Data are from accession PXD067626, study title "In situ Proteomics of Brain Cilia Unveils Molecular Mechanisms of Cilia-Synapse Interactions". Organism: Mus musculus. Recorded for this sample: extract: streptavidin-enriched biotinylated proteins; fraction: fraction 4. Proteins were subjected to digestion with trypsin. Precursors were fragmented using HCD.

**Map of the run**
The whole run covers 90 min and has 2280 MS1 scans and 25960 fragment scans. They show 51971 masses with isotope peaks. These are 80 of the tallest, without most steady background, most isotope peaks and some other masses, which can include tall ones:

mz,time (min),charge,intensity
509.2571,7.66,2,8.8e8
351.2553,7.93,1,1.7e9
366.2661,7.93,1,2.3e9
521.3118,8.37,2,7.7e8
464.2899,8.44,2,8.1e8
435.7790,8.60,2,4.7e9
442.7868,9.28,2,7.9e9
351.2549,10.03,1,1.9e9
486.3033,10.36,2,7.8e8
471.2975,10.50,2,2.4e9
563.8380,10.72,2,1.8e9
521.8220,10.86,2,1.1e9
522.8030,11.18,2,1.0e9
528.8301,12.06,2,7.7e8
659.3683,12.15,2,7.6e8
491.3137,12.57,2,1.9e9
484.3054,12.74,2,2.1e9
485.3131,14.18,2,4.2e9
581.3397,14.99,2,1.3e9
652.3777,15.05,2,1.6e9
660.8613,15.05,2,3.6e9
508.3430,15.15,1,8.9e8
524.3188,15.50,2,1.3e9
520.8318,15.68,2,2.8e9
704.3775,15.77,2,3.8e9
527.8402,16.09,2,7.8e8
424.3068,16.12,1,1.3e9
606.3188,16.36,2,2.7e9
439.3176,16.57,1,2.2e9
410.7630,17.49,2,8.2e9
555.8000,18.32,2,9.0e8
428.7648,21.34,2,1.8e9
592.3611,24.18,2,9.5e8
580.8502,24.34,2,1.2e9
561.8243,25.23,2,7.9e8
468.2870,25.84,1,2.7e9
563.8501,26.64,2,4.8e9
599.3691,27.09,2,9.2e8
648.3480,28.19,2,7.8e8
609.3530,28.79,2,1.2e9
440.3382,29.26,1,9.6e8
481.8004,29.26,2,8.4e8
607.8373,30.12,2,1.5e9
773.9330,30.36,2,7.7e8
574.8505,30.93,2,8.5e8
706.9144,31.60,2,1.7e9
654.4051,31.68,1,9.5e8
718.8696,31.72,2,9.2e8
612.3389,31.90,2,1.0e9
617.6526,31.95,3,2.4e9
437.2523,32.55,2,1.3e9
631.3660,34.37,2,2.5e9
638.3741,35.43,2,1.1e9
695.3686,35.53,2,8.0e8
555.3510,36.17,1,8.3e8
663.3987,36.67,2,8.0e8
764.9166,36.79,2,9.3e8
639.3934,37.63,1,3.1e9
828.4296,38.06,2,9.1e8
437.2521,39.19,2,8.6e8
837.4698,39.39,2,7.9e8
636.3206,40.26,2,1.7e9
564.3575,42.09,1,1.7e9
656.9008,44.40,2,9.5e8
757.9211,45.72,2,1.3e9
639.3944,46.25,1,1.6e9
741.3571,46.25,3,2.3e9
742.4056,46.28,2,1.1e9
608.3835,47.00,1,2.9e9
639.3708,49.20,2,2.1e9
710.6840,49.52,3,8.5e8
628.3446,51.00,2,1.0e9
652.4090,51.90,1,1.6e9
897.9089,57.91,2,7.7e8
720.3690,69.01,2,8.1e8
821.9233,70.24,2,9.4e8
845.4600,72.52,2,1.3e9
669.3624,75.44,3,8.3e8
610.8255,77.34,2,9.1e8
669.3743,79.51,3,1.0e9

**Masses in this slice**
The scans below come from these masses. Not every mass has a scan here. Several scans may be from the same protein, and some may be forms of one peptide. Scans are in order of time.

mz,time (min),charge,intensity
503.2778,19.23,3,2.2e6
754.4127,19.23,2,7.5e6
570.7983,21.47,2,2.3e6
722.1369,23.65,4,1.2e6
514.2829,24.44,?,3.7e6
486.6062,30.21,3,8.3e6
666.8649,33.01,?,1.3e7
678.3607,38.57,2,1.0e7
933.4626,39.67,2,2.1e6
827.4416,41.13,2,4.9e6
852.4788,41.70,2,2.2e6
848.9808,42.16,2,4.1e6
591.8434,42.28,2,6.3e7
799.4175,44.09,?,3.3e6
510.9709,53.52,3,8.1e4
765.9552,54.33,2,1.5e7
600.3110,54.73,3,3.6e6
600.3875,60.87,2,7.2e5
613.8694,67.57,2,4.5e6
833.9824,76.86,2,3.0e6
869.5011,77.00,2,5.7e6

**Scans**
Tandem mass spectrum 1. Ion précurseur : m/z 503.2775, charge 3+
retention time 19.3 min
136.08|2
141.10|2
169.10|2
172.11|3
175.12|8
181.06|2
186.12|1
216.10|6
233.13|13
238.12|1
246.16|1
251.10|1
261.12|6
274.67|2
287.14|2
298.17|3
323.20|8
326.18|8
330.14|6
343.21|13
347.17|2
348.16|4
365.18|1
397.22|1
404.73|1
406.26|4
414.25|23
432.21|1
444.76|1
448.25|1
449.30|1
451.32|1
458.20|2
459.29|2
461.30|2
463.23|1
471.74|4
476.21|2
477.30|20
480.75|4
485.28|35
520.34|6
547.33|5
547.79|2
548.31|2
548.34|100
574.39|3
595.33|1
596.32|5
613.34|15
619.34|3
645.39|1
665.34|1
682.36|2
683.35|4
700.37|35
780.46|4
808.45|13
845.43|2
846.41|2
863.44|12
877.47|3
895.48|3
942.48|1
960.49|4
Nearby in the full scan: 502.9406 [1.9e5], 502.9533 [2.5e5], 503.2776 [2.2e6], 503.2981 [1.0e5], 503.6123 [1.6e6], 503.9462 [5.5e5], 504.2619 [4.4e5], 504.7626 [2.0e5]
Ranking:
#1 (tmtpro)-TAAPYSQAAPAR (confidence 99%)
Protein: Rabphilin-3A (Rph3a, P47708)
Fragment assignments: immonium Y = 136.08 | internal AP-28 = 141.10 | internal AP = 169.10 | y3(2+) = 172.11 | y1 = 175.12 | internal SQ = 216.10 | internal PY-28 = 233.13 | y2 = 246.16 | internal YS = 251.10 | internal PY = 261.12 | internal SQA = 287.14 | y3-17 = 326.18 | internal PYS-18 = 330.14 | y3 = 343.21 | internal PYS = 348.16 | y4-17 = 397.22 | b1 = 406.26 | y4 = 414.25 | a2 = 449.30 | b2-18 = 459.29 | y9-18(2+) = 471.74 | internal PYSQ = 476.21 | b2 = 477.30 | y9(2+) = 480.75 | y5 = 485.28 | a3 = 520.34 | b3 = 548.34 | y6-17 = 596.32 | y6 = 613.34 | b4 = 645.39 | y7-18 = 682.36 | y7-17 = 683.35 | y7 = 700.37 | a5 = 780.46 | b5 = 808.45 | y8-18 = 845.43 | y8-17 = 846.41 | y8 = 863.44 | b6-18 = 877.47 | b6 = 895.48 | y9-18 = 942.48 | y9 = 960.49

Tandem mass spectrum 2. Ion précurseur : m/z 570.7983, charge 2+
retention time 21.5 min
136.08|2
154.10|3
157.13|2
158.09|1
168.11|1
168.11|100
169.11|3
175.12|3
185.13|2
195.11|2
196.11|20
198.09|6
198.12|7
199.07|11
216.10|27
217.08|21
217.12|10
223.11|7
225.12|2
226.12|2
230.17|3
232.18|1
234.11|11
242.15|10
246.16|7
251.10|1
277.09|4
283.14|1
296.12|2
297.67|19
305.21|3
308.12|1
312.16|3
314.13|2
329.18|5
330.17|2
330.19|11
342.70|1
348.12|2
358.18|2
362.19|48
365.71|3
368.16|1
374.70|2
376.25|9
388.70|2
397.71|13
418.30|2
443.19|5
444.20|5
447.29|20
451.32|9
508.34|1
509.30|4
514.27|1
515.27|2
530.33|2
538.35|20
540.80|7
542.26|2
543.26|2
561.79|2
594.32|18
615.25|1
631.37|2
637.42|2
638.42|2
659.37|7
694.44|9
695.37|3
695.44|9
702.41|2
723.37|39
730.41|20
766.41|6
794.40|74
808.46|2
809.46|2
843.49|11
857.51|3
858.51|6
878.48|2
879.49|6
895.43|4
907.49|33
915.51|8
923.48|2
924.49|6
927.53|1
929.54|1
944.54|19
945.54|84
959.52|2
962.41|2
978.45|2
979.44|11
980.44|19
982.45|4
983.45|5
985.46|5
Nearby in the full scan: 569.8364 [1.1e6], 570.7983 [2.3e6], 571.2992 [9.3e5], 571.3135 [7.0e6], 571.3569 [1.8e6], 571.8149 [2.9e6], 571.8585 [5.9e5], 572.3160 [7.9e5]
Ranking:
#1 (tmtpro)-AAM(ox)EALQS (confidence 99%)
Protein: Septin-8 (Septin8, Q8CHH9)
Fragment assignments: y2-18 = 216.10 | y2-17 = 217.08 | y2 = 234.11 | whole tag = 305.21 | y3-18 = 329.18 | y3-17 = 330.17 | internal AM(ox)E = 348.12 | b1 = 376.25 | b2 = 447.29 | b3-64 = 530.33 | prec-18(2+) = 561.79 | b3 = 594.32 | b4-64 = 659.37 | a4 = 695.37 | b4 = 723.37 | b5-64 = 730.41 | a5 = 766.41 | b5 = 794.40 | b6-64 = 843.49 | a6 = 879.49 | b6 = 907.49

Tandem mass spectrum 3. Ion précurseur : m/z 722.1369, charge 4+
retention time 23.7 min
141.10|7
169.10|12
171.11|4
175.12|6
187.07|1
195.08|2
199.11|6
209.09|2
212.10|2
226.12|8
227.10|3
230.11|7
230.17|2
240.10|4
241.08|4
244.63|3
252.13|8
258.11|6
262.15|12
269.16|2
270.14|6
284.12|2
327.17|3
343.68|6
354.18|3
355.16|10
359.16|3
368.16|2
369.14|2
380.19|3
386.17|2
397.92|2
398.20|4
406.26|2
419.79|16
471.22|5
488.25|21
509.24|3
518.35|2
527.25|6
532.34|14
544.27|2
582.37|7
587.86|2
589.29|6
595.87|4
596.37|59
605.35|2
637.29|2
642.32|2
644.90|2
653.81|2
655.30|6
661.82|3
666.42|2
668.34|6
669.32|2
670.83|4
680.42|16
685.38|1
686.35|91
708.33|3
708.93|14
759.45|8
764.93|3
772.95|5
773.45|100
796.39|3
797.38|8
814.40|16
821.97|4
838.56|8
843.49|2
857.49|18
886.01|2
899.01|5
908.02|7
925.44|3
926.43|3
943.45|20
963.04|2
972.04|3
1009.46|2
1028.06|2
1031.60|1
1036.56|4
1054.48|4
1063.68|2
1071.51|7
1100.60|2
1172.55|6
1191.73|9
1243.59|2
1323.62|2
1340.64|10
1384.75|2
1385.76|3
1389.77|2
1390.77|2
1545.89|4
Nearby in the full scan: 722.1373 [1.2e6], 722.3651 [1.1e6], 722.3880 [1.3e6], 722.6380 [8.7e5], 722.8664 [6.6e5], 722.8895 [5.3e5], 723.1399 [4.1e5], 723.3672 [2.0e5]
Ranking:
#1 (tmtpro)-TK(tmtpro)PQQPAGEPATQEQPTPESR (confidence 99%)
Protein: Rabphilin-3A (Rph3a, P47708)
Fragment assignments: internal PA-28 = 141.10 | internal PA = 169.10 | internal PT-28 = 171.11 | y1 = 175.12 | internal GE = 187.07 | internal PT = 199.11 | internal EP-18 = 209.09 | internal TQ-18 = 212.10 | internal PQ = 226.12 | internal EP = 227.10 | internal TQ = 230.11 | internal QE-18 = 240.10 | y4(2+) = 244.63 | internal PAT-18 = 252.13 | internal QE = 258.11 | y2 = 262.15 | internal PAT = 270.14 | internal GEP = 284.12 | internal QPT = 327.17 | y6(2+) = 343.68 | internal PQQ = 354.18 | internal EQP = 355.16 | internal TQE = 359.16 | internal QEQ-18 = 368.16 | internal QEQ = 386.17 | internal PATQ = 398.20 | b1 = 406.26 | b2(2+) = 419.79 | y4-17 = 471.22 | y4 = 488.25 | y9-18(2+) = 527.25 | b4(2+) = 532.34 | b5-17(2+) = 587.86 | y5 = 589.29 | b5(2+) = 596.37 | b6(2+) = 644.90 | internal PATQEQ = 655.30 | y12-18(2+) = 661.82 | y6-18 = 668.34 | y6-17 = 669.32 | y12(2+) = 670.83 | b7(2+) = 680.42 | y6 = 686.35 | b8(2+) = 708.93 | b9-17(2+) = 764.93 | b9(2+) = 773.45 | y7-18 = 796.39 | y7-17 = 797.38 | y7 = 814.40 | b10(2+) = 821.97 | b2 = 838.56 | b11(2+) = 857.49 | b12-18(2+) = 899.01 | b12(2+) = 908.02 | y8-18 = 925.44 | y8-17 = 926.43 | y8 = 943.45 | b13-18(2+) = 963.04 | b13(2+) = 972.04 | b14-17(2+) = 1028.06 | b14(2+) = 1036.56 | y9-17 = 1054.48 | b4 = 1063.68 | y9 = 1071.51 | b15(2+) = 1100.60 | y10 = 1172.55 | b5 = 1191.73 | y11 = 1243.59 | y12-17 = 1323.62 | y12 = 1340.64 | b9 = 1545.89

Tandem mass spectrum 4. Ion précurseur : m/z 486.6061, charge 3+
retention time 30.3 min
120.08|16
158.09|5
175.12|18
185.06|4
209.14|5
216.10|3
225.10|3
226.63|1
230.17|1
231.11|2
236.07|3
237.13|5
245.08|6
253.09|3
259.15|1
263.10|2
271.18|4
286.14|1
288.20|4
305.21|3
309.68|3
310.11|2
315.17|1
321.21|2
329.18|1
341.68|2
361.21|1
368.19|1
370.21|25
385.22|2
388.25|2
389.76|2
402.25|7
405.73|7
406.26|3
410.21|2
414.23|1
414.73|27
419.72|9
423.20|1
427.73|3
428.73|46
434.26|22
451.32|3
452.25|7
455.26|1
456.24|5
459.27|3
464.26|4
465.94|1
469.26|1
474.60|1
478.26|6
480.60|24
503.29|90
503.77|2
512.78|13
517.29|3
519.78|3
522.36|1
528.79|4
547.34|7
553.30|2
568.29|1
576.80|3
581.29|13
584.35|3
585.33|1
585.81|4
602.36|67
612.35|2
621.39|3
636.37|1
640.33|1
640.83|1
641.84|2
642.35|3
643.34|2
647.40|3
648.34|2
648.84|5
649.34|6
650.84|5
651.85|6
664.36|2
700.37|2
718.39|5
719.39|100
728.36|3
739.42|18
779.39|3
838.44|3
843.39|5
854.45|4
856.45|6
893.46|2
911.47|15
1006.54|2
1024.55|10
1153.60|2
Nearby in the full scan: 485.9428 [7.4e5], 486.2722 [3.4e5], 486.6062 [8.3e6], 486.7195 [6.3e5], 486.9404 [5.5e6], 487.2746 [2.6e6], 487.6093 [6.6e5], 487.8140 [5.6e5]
Ranking:
#1 (tmtpro)-ELGDHVTNLR (confidence 99%)
Protein: Ferritin heavy chain (Fth1, P09528)
Fragment assignments: y1-17 = 158.09 | y1 = 175.12 | internal HV-28 = 209.14 | internal TN = 216.10 | internal DH-28 = 225.10 | internal HV = 237.13 | internal DH = 253.09 | y2-17 = 271.18 | internal LGD = 286.14 | y2 = 288.20 | whole tag = 305.21 | internal GDH = 310.11 | internal VTN = 315.17 | internal TNL = 329.18 | y6-18(2+) = 361.21 | y6(2+) = 370.21 | y3-17 = 385.22 | y3 = 402.25 | a1 = 406.26 | b5-18(2+) = 419.72 | internal LGDH = 423.20 | y7(2+) = 427.73 | b5(2+) = 428.73 | b1 = 434.26 | y8(2+) = 456.24 | b6-18(2+) = 469.26 | b6(2+) = 478.26 | prec-18(3+) = 480.60 | y4 = 503.29 | y9-18(2+) = 503.77 | y9(2+) = 512.78 | b7-18(2+) = 519.78 | b7(2+) = 528.79 | b2 = 547.34 | b8-18(2+) = 576.80 | y5-18 = 584.35 | y5-17 = 585.33 | b8(2+) = 585.81 | y5 = 602.36 | b9(2+) = 642.35 | b4 = 719.39 | y6 = 739.42 | b5-18 = 838.44 | y7 = 854.45 | b5 = 856.45 | y8-18 = 893.46 | y8 = 911.47 | y9-18 = 1006.54 | y9 = 1024.55

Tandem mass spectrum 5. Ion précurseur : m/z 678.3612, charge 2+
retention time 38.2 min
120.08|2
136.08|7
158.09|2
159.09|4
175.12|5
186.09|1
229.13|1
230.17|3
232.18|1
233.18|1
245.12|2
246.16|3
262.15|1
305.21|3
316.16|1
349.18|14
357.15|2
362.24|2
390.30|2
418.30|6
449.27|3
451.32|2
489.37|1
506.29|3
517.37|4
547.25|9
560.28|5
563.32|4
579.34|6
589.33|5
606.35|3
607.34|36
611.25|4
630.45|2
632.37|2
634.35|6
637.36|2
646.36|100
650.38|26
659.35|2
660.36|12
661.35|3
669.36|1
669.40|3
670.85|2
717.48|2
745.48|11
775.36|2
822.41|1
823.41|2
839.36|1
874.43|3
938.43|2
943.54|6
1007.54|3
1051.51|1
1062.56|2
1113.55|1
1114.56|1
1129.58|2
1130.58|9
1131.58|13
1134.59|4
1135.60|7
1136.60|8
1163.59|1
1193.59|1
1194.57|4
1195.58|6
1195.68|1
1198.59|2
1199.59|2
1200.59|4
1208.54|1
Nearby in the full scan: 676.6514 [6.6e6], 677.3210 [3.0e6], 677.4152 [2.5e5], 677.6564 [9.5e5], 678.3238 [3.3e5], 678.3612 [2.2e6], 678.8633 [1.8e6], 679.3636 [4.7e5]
Ranking:
#1 (tmtpro)-LVLDM(ox)DSSR (confidence 99%)
Protein: Rho GTPase-activating protein 44 (Arhgap44, Q5SSM3)
Fragment assignments: y1-17 = 158.09 | y1 = 175.12 | y2-17 = 245.12 | y2 = 262.15 | whole tag = 305.21 | y3 = 349.18 | a1 = 390.30 | b1 = 418.30 | a2 = 489.37 | b2 = 517.37 | y5-64 = 547.25 | y5 = 611.25 | b3 = 630.45 | prec-64(2+) = 646.36 | prec-18(2+) = 669.36 | a4 = 717.48 | b4 = 745.48 | y7-64 = 775.36 | y7 = 839.36 | y8-64 = 874.43 | y8 = 938.43 | b6-64 = 943.54 | b6 = 1007.54 | b8-18 = 1163.59

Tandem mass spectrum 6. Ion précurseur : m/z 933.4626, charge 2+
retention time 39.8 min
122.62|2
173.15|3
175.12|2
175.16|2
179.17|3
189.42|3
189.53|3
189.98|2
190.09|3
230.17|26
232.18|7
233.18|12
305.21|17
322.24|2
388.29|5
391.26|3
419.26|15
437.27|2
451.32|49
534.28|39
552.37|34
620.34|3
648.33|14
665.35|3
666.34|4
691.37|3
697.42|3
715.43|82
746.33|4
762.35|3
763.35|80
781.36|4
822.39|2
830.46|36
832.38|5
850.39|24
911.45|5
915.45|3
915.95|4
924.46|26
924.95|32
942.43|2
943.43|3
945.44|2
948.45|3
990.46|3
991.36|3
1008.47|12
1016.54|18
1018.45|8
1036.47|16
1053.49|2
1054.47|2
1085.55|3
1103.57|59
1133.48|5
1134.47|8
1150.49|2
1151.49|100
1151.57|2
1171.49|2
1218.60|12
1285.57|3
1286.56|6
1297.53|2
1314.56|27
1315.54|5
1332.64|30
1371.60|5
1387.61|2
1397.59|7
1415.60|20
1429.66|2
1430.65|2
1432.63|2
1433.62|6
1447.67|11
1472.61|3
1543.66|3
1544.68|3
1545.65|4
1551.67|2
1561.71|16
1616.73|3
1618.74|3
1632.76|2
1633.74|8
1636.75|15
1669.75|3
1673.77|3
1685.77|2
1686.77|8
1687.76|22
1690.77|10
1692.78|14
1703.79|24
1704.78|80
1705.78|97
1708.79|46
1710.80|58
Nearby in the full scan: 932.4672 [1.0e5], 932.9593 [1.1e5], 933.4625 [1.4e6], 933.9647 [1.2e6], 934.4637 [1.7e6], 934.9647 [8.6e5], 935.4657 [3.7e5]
Ranking:
#1 (tmtpro)-NDNDSWDYTK(tmtpro) (confidence 99%)
Protein: Heterogeneous nuclear ribonucleoprotein L-like (Hnrnpll, Q921F4)
Fragment assignments: whole tag = 305.21 | a1 = 391.26 | b1 = 419.26 | y1 = 451.32 | b2 = 534.28 | y2 = 552.37 | a3 = 620.34 | b3 = 648.33 | y3-18 = 697.42 | y3 = 715.43 | b4-17 = 746.33 | b4 = 763.35 | a5 = 822.39 | y4 = 830.46 | b5-18 = 832.38 | b5 = 850.39 | prec-18(2+) = 924.46 | prec-17(2+) = 924.95 | a6 = 1008.47 | y5 = 1016.54 | b6-18 = 1018.45 | b6 = 1036.47 | y6-18 = 1085.55 | y6 = 1103.57 | b7-18 = 1133.48 | b7-17 = 1134.47 | b7 = 1151.49 | y7 = 1218.60 | a8 = 1286.56 | b8-17 = 1297.53 | b8 = 1314.56 | y8 = 1332.64 | a9 = 1387.61 | b9-18 = 1397.59 | b9 = 1415.60 | y9-18 = 1429.66 | y9-17 = 1430.65 | y9 = 1447.67

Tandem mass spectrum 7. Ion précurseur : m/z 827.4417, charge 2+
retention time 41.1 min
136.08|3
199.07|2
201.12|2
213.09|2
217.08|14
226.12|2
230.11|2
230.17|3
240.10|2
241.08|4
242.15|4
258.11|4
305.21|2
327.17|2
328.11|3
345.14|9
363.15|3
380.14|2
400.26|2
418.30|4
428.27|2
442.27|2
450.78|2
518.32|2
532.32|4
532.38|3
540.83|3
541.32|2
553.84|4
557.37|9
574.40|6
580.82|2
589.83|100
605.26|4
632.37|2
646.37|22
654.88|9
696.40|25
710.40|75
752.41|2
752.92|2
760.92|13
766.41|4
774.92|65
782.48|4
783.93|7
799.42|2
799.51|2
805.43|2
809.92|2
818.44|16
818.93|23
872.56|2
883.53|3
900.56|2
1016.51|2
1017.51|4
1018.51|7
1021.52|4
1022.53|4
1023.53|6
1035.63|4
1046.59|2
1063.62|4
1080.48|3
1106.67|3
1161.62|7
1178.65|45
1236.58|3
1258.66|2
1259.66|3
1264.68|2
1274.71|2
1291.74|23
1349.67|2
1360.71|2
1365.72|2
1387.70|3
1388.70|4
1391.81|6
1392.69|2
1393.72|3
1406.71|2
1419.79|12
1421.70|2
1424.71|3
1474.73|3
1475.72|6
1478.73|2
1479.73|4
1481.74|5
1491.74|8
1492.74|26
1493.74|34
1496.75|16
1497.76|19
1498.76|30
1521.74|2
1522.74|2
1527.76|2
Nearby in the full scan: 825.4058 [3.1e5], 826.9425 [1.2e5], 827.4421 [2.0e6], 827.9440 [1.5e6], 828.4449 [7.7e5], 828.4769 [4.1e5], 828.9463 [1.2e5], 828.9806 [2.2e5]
Ranking:
#1 (tmtpro)-LRPQTYDLQES (confidence 99%)
Protein: Septin-8 (Septin8, Q8CHH9)
Fragment assignments: immonium Y = 136.08 | y2-18 = 217.08 | internal PQ = 226.12 | internal QT = 230.11 | internal QE-18 = 240.10 | internal LQ = 242.15 | internal QE = 258.11 | whole tag = 305.21 | internal PQT = 327.17 | y3-18 = 345.14 | y3 = 363.15 | internal TYD = 380.14 | b1 = 418.30 | b5-17(2+) = 442.27 | b5(2+) = 450.78 | b6(2+) = 532.32 | b2-17 = 557.37 | b2 = 574.40 | b7-18(2+) = 580.82 | b7(2+) = 589.83 | internal PQTYD = 605.26 | b8(2+) = 646.37 | b9(2+) = 710.40 | b10-17(2+) = 766.41 | b10(2+) = 774.92 | b4-17 = 782.48 | b4 = 799.51 | prec-18(2+) = 818.44 | prec-17(2+) = 818.93 | a5 = 872.56 | b5-17 = 883.53 | b5 = 900.56 | a6 = 1035.63 | b6-17 = 1046.59 | b6 = 1063.62 | y9 = 1080.48 | b7-17 = 1161.62 | b7 = 1178.65 | y10 = 1236.58 | b8-17 = 1274.71 | b8 = 1291.74 | b9 = 1419.79

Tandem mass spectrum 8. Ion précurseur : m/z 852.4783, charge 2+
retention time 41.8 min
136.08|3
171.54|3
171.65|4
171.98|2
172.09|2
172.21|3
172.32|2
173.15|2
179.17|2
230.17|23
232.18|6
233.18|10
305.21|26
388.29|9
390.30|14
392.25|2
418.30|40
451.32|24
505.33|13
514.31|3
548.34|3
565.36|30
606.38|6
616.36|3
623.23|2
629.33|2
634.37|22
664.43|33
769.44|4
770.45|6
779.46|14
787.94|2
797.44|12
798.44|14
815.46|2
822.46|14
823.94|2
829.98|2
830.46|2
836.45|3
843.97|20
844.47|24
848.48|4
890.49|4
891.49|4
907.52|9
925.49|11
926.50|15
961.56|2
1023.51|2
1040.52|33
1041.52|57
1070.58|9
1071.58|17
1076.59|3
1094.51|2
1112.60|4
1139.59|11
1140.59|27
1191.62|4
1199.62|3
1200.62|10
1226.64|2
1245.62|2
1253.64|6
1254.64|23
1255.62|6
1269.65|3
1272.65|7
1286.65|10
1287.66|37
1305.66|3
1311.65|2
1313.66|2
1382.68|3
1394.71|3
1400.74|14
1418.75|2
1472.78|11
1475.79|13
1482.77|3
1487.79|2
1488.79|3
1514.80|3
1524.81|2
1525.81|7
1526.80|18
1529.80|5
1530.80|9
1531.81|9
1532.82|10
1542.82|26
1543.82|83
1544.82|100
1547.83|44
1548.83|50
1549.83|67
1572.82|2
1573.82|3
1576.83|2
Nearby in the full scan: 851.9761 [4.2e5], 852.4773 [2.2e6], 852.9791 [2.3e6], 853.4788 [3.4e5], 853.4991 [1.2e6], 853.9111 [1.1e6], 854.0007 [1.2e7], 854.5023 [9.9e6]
Ranking:
#1 (tmtpro)-LSEYQDVNK(tmtpro) (confidence 99%)
Protein: Rho GTPase-activating protein 44 (Arhgap44, Q5SSM3)
Fragment assignments: immonium Y = 136.08 | whole tag = 305.21 | a1 = 390.30 | b1 = 418.30 | y1 = 451.32 | b2 = 505.33 | y2-17 = 548.34 | y2 = 565.36 | a3 = 606.38 | b3-18 = 616.36 | b3 = 634.37 | y3 = 664.43 | a4 = 769.44 | y4 = 779.46 | b4 = 797.44 | prec-17(2+) = 843.97 | prec-17(2+) M+1 = 844.47 | y5-17 = 890.49 | y5 = 907.52 | b5 = 925.49 | b6 = 1040.52 | y6 = 1070.58 | b7 = 1139.59 | y7 = 1199.62 | b8 = 1253.64 | y8 = 1286.65

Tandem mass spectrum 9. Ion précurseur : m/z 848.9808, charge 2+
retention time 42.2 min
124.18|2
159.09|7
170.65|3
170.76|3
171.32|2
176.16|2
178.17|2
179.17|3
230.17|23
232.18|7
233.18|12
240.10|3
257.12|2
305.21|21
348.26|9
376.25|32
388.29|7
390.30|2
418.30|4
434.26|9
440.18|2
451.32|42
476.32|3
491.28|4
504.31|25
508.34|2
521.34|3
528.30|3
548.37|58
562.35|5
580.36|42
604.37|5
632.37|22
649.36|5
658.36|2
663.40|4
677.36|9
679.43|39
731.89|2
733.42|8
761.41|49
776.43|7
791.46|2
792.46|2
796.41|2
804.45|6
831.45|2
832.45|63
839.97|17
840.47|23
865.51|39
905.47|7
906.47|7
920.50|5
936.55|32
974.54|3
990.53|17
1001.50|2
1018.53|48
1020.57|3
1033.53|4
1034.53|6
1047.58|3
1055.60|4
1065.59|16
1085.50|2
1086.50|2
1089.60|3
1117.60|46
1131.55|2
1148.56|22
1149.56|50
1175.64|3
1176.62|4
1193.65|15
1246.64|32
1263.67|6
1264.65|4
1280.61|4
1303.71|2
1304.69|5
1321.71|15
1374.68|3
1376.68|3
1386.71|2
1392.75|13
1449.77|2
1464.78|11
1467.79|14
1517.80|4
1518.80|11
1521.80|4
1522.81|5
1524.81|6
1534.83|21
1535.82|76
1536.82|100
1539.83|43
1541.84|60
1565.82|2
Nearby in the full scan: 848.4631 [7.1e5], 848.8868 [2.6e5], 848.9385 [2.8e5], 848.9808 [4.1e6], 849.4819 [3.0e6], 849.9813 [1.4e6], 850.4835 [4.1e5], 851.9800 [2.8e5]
Ranking:
#1 (tmtpro)-AQQEAWVEK(tmtpro) (confidence 99%)
Protein: Rho GTPase-activating protein 44 (Arhgap44, Q5SSM3)
Fragment assignments: immonium W = 159.09 | internal QQ = 257.12 | whole tag = 305.21 | a1 = 348.26 | b1 = 376.25 | y1 = 451.32 | a2 = 476.32 | b2 = 504.31 | y2-18 = 562.35 | y2 = 580.36 | a3 = 604.37 | b3 = 632.37 | y3 = 679.43 | a4 = 733.42 | b4 = 761.41 | a5 = 804.45 | b5 = 832.45 | prec-18(2+) = 839.97 | prec-17(2+) = 840.47 | y4 = 865.51 | y5 = 936.55 | a6 = 990.53 | b6-17 = 1001.50 | b6 = 1018.53 | y6-18 = 1047.58 | y6 = 1065.59 | a7 = 1089.60 | b7 = 1117.60 | y7-18 = 1175.64 | y7-17 = 1176.62 | y7 = 1193.65 | b8 = 1246.64 | y8-17 = 1304.69 | y8 = 1321.71

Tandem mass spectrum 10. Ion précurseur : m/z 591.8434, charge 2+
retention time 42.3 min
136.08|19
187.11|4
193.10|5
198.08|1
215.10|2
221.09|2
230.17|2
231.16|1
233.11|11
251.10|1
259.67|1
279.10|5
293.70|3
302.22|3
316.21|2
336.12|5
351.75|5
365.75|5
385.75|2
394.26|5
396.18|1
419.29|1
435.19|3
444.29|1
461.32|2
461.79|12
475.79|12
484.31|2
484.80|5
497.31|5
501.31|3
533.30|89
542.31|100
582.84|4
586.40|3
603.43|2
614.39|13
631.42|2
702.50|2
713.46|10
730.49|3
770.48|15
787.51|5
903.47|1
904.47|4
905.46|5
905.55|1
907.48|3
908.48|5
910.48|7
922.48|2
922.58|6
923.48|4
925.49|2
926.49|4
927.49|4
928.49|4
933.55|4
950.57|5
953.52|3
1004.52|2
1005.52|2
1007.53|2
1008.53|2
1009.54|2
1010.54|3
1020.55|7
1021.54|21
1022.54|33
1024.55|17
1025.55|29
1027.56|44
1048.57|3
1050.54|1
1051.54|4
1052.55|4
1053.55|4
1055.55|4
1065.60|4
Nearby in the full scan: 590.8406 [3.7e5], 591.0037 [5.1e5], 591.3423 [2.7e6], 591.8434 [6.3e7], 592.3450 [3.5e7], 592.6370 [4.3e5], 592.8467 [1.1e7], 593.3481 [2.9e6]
Ranking:
#1 (tmtpro)-RGIVGYDV (confidence 99%)
Protein: ATP synthase F(0) complex subunit g, mitochondrial (Atp5mg, Q9CPQ8)
Fragment assignments: immonium Y = 136.08 | y2-18 = 215.10 | y2 = 233.11 | internal GYD = 336.12 | b4(2+) = 365.75 | b5-17(2+) = 385.75 | b5(2+) = 394.26 | y3 = 396.18 | y4-18 = 435.19 | b1 = 461.32 | b6(2+) = 475.79 | b2-17 = 501.31 | b7(2+) = 533.30 | prec-18(2+) = 582.84 | a3 = 603.43 | b3-17 = 614.39 | b3 = 631.42 | a4 = 702.50 | b4-17 = 713.46 | b4 = 730.49 | b5-17 = 770.48 | b5 = 787.51 | a6 = 922.58 | b6-17 = 933.55 | b6 = 950.57 | b7-17 = 1048.57 | b7 = 1065.60

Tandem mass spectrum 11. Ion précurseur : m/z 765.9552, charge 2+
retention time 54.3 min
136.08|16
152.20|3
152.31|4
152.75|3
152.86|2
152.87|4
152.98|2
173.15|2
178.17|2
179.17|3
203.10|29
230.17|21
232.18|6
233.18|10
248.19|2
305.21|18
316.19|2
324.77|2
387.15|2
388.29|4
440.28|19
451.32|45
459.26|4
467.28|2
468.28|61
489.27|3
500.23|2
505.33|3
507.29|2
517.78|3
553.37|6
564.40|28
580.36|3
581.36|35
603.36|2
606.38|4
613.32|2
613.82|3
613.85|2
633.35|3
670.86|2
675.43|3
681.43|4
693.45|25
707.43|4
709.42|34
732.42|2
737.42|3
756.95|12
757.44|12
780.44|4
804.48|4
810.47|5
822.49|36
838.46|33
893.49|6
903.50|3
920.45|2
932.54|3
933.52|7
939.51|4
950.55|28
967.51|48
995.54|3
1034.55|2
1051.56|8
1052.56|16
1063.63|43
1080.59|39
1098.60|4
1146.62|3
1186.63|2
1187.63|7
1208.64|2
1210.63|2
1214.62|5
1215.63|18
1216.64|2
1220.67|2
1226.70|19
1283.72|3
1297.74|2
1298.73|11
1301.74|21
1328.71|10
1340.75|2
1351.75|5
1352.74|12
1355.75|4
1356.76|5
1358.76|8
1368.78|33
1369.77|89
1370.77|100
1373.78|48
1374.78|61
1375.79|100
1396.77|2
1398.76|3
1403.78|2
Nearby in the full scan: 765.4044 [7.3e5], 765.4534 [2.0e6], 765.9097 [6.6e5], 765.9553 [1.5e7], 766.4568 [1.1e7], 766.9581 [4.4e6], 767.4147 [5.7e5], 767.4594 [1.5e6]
Ranking:
#1 (tmtpro)-YLQEELK(tmtpro) (confidence 99%)
Protein: Septin-8 (Septin8, Q8CHH9) (or a close relative)
Fragment assignments: immonium Y = 136.08 | whole tag = 305.21 | internal QEE = 387.15 | a1 = 440.28 | y1 = 451.32 | b1 = 468.28 | internal LQEE = 500.23 | a2 = 553.37 | y2 = 564.40 | b2 = 581.36 | y3-18 = 675.43 | a3 = 681.43 | y3 = 693.45 | b3 = 709.42 | prec-18(2+) = 756.95 | prec-17(2+) = 757.44 | y4-18 = 804.48 | a4 = 810.47 | y4 = 822.49 | b4 = 838.46 | y5-18 = 932.54 | y5-17 = 933.52 | a5 = 939.51 | y5 = 950.55 | b5 = 967.51 | y6 = 1063.63 | b6 = 1080.59

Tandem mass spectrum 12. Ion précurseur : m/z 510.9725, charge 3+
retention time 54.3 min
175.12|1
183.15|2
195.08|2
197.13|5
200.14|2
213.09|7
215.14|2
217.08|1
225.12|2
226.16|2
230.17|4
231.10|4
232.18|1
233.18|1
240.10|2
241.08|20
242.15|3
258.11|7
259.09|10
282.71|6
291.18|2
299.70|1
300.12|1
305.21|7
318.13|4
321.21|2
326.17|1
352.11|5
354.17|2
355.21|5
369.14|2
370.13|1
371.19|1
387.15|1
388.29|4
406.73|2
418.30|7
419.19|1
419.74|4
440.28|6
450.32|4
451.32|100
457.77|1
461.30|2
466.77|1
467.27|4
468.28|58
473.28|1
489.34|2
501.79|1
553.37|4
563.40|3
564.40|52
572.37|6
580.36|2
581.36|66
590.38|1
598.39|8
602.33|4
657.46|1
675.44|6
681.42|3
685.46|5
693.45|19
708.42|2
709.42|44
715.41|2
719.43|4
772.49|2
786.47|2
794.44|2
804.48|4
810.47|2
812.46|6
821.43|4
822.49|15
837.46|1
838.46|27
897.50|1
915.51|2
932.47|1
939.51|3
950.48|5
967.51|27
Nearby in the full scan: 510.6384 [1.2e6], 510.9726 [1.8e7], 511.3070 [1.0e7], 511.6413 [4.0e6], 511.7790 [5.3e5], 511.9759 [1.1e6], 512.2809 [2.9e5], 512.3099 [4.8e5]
Same neutral mass as scan 11, in a different charge state and at about the same time. The peaks in common include scan 11's b2, b3, b4, b5, y1, y2, y3 and y4.
Ranking:
#1 (tmtpro)-YLQEELK(tmtpro) (confidence 99%)
Protein: Septin-8 (Septin8, Q8CHH9) (or a close relative)
Fragment assignments: y1(2+) = 226.16 | internal EE-28 = 231.10 | internal QE-18 = 240.10 | internal EE-18 = 241.08 | internal LQ = 242.15 | internal QE = 258.11 | internal EE = 259.09 | y2(2+) = 282.71 | whole tag = 305.21 | y6(3+) = 355.21 | internal QEE-18 = 369.14 | internal LQE = 371.19 | internal QEE = 387.15 | a1 = 440.28 | y1 = 451.32 | y5-18(2+) = 466.77 | b1 = 468.28 | a2 = 553.37 | y2 = 564.40 | b2 = 581.36 | y3-18 = 675.44 | a3 = 681.42 | y3 = 693.45 | b3 = 709.42 | y4-18 = 804.48 | a4 = 810.47 | b4-17 = 821.43 | y4 = 822.49 | b4 = 838.46 | a5 = 939.51 | b5-17 = 950.48 | b5 = 967.51

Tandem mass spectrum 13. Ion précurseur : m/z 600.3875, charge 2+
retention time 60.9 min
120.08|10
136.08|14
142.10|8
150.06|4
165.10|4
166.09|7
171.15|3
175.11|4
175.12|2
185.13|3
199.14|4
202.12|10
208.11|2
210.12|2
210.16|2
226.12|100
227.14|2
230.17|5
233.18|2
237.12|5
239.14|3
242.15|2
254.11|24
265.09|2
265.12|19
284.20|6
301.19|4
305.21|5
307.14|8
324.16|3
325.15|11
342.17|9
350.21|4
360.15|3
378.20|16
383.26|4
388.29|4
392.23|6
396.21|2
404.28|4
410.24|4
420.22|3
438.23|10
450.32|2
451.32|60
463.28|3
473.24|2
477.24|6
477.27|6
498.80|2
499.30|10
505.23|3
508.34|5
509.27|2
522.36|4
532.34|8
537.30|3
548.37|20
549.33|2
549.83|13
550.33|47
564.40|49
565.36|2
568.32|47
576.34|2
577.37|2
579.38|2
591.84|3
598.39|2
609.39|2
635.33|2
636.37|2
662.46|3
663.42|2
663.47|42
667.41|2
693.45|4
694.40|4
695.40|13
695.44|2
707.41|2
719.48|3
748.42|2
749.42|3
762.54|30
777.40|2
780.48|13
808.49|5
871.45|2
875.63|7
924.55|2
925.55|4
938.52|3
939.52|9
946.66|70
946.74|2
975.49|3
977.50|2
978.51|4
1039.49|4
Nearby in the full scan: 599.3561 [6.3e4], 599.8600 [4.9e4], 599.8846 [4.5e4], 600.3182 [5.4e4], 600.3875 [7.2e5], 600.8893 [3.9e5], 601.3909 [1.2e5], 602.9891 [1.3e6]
Ranking: not identified

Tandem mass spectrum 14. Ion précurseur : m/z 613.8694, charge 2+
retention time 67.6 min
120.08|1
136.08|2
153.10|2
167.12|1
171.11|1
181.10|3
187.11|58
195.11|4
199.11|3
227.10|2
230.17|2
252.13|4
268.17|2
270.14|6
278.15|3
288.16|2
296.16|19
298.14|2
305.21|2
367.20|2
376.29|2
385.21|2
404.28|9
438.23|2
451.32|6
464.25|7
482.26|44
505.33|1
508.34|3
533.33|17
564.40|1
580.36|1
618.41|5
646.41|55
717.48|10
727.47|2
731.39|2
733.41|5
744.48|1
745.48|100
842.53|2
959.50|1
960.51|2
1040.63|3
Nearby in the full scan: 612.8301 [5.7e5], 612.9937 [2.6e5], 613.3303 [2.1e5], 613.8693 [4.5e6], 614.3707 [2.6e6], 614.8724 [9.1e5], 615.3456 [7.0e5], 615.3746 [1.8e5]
Ranking:
#1 (tmtpro)-VELVPPTPA (confidence 99%)
Protein: ATP synthase F(0) complex subunit g, mitochondrial (Atp5mg, Q9CPQ8)
Fragment assignments: internal PP-28 = 167.12 | internal PT-28 = 171.11 | internal PT-18 = 181.10 | y2 = 187.11 | internal PP = 195.11 | internal PT = 199.11 | y3-18 = 270.14 | internal PPT-18 = 278.15 | y3 = 288.16 | internal PPT = 296.16 | whole tag = 305.21 | y4-18 = 367.20 | a1 = 376.29 | y4 = 385.21 | b1 = 404.28 | y5-18 = 464.25 | y5 = 482.26 | a2 = 505.33 | b2 = 533.33 | a3 = 618.41 | b3 = 646.41 | a4 = 717.48 | b4-18 = 727.47 | b4 = 745.48 | b5 = 842.53 | b7 = 1040.63

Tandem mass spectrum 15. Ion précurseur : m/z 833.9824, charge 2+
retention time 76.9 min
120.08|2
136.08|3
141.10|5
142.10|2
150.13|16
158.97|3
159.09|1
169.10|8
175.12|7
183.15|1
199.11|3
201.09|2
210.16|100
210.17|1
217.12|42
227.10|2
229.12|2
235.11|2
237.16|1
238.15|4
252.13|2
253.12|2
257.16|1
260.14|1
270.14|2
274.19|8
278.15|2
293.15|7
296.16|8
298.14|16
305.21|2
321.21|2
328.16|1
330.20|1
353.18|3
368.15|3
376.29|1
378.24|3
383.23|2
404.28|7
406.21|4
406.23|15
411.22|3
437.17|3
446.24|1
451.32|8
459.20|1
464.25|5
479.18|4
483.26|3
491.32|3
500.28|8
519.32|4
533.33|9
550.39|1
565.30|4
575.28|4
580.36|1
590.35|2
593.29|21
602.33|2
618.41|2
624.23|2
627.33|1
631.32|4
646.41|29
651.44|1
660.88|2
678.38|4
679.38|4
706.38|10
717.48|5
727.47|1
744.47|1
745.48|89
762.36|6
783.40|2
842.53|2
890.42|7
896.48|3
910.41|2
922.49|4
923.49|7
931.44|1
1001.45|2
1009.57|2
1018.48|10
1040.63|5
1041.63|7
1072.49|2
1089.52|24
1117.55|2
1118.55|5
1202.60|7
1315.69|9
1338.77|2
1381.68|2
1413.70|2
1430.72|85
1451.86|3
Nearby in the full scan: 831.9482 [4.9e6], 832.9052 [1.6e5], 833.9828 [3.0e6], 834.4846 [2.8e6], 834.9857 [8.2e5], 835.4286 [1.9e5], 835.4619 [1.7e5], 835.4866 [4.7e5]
Against scan 14, the neutral mass is about 440.23 Da heavier. Recurring here: scan 14's b1, b2, b3, b4, b5 and b7. Shifted by that mass: that scan's y2 to 627.33 (y6 here), y5 to 922.49 (y9 here).
Ranking:
#1 (tmtpro)-VELVPPTPAEIPT (confidence 99%)
Protein: ATP synthase F(0) complex subunit g, mitochondrial (Atp5mg, Q9CPQ8)
Fragment assignments: y2-18 = 199.11 | y2 = 217.12 | internal TPA-18 = 252.13 | internal TPA = 270.14 | internal PPT-18 = 278.15 | internal PPT = 296.16 | internal PAE = 298.14 | whole tag = 305.21 | y3 = 330.20 | a1 = 376.29 | b1 = 404.28 | internal PAEI = 411.22 | internal PPTPA = 464.25 | b2 = 533.33 | internal PPTPAE = 593.29 | a3 = 618.41 | y6 = 627.33 | b3 = 646.41 | a4 = 717.48 | b4-18 = 727.47 | b4 = 745.48 | b5 = 842.53 | y9 = 922.49 | b7 = 1040.63

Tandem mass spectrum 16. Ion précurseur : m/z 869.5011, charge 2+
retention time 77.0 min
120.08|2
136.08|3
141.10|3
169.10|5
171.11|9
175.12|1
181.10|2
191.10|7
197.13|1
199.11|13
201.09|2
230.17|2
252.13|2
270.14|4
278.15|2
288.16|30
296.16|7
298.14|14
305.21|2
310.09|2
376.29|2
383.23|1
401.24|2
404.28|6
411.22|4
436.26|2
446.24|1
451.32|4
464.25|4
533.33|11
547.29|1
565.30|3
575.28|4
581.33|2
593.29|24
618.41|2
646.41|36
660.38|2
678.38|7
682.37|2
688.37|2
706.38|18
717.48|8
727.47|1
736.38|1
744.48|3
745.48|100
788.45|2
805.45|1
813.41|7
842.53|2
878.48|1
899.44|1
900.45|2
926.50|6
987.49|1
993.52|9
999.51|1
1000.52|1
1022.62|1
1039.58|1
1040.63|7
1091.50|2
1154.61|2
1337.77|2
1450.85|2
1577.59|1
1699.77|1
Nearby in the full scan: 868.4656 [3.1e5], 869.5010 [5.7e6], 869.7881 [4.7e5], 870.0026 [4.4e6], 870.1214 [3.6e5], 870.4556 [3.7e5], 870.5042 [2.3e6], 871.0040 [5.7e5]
Compared with scan 15, the neutral mass is about 71.04 Da heavier. Recurring here: scan 15's b1, b2, b3, b4, b5 and b7. Shifted by that mass: scan 15's y2 to 288.16 (y3 here), y3 to 401.24 (y4 here), y9 to 993.52 (y10 here).
Ranking:
#1 (tmtpro)-VELVPPTPAEIPTA (confidence 99%)
Protein: ATP synthase F(0) complex subunit g, mitochondrial (Atp5mg, Q9CPQ8)
Fragment assignments: internal PA-28 = 141.10 | internal PA = 169.10 | internal PT-28 = 171.11 | internal PT-18 = 181.10 | y2 = 191.10 | internal VP = 197.13 | internal PT = 199.11 | internal AE = 201.09 | y3-18 = 270.14 | internal PPT-18 = 278.15 | y3 = 288.16 | internal PPT = 296.16 | internal PAE = 298.14 | whole tag = 305.21 | a1 = 376.29 | y4-18 = 383.23 | y4 = 401.24 | b1 = 404.28 | internal PAEI = 411.22 | internal PPTPA = 464.25 | b2 = 533.33 | internal PPTPAE = 593.29 | a3 = 618.41 | b3 = 646.41 | a4 = 717.48 | b4-18 = 727.47 | b4 = 745.48 | b5 = 842.53 | y10 = 993.52 | b7-18 = 1022.62 | b7 = 1040.63 | b10 = 1337.77 | b11 = 1450.85

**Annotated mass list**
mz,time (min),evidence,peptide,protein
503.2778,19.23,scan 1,(tmtpro)-TAAPYSQAAPAR,Rph3a
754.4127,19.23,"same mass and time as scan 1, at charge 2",(tmtpro)-TAAPYSQAAPAR,Rph3a
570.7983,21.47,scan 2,(tmtpro)-AAM(ox)EALQS,Septin8
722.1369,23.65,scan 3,(tmtpro)-TK(tmtpro)PQQPAGEPATQEQPTPESR,Rph3a
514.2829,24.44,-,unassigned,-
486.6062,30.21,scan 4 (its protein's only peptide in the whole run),(tmtpro)-ELGDHVTNLR,Fth1 (rests on one peptide)
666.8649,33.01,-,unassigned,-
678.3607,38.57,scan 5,(tmtpro)-LVLDM(ox)DSSR,Arhgap44
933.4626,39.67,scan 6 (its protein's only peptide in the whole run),(tmtpro)-NDNDSWDYTK(tmtpro),Hnrnpll (rests on one peptide)
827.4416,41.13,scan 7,(tmtpro)-LRPQTYDLQES,Septin8
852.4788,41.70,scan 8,(tmtpro)-LSEYQDVNK(tmtpro),Arhgap44
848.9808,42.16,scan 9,(tmtpro)-AQQEAWVEK(tmtpro),Arhgap44
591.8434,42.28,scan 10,(tmtpro)-RGIVGYDV,Atp5mg
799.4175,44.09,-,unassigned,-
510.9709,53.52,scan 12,(tmtpro)-YLQEELK(tmtpro),Septin8 (or a close relative)
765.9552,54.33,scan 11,(tmtpro)-YLQEELK(tmtpro),Septin8 (or a close relative)
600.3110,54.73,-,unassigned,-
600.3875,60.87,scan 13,unassigned,-
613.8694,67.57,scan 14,(tmtpro)-VELVPPTPA,Atp5mg
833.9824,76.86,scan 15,(tmtpro)-VELVPPTPAEIPT,Atp5mg
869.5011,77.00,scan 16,(tmtpro)-VELVPPTPAEIPTA,Atp5mg

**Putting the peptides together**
- Scans 1 and 3: 2 peptides of Rabphilin-3A (Rph3a, P47708). These scans cover residues 172-192 and 346-357 of its 681 residues.
- Scans 2, 7, 11 and 12: 3 peptides of Septin-8 (Septin8, Q8CHH9). These scans cover residues 83-93, 131-137 and 403-410 of its 429 residues. 1 of the peptides could also come from a close relative.
- Scans 5, 8 and 9: 3 peptides of Rho GTPase-activating protein 44 (Arhgap44, Q5SSM3). These scans cover residues 145-153, 242-250 and 388-396 of its 814 residues.
- Scans 10, 14, 15 and 16: 4 peptides of ATP synthase F(0) complex subunit g, mitochondrial (Atp5mg, Q9CPQ8). These scans cover residues 36-49 and 96-103 of its 103 residues.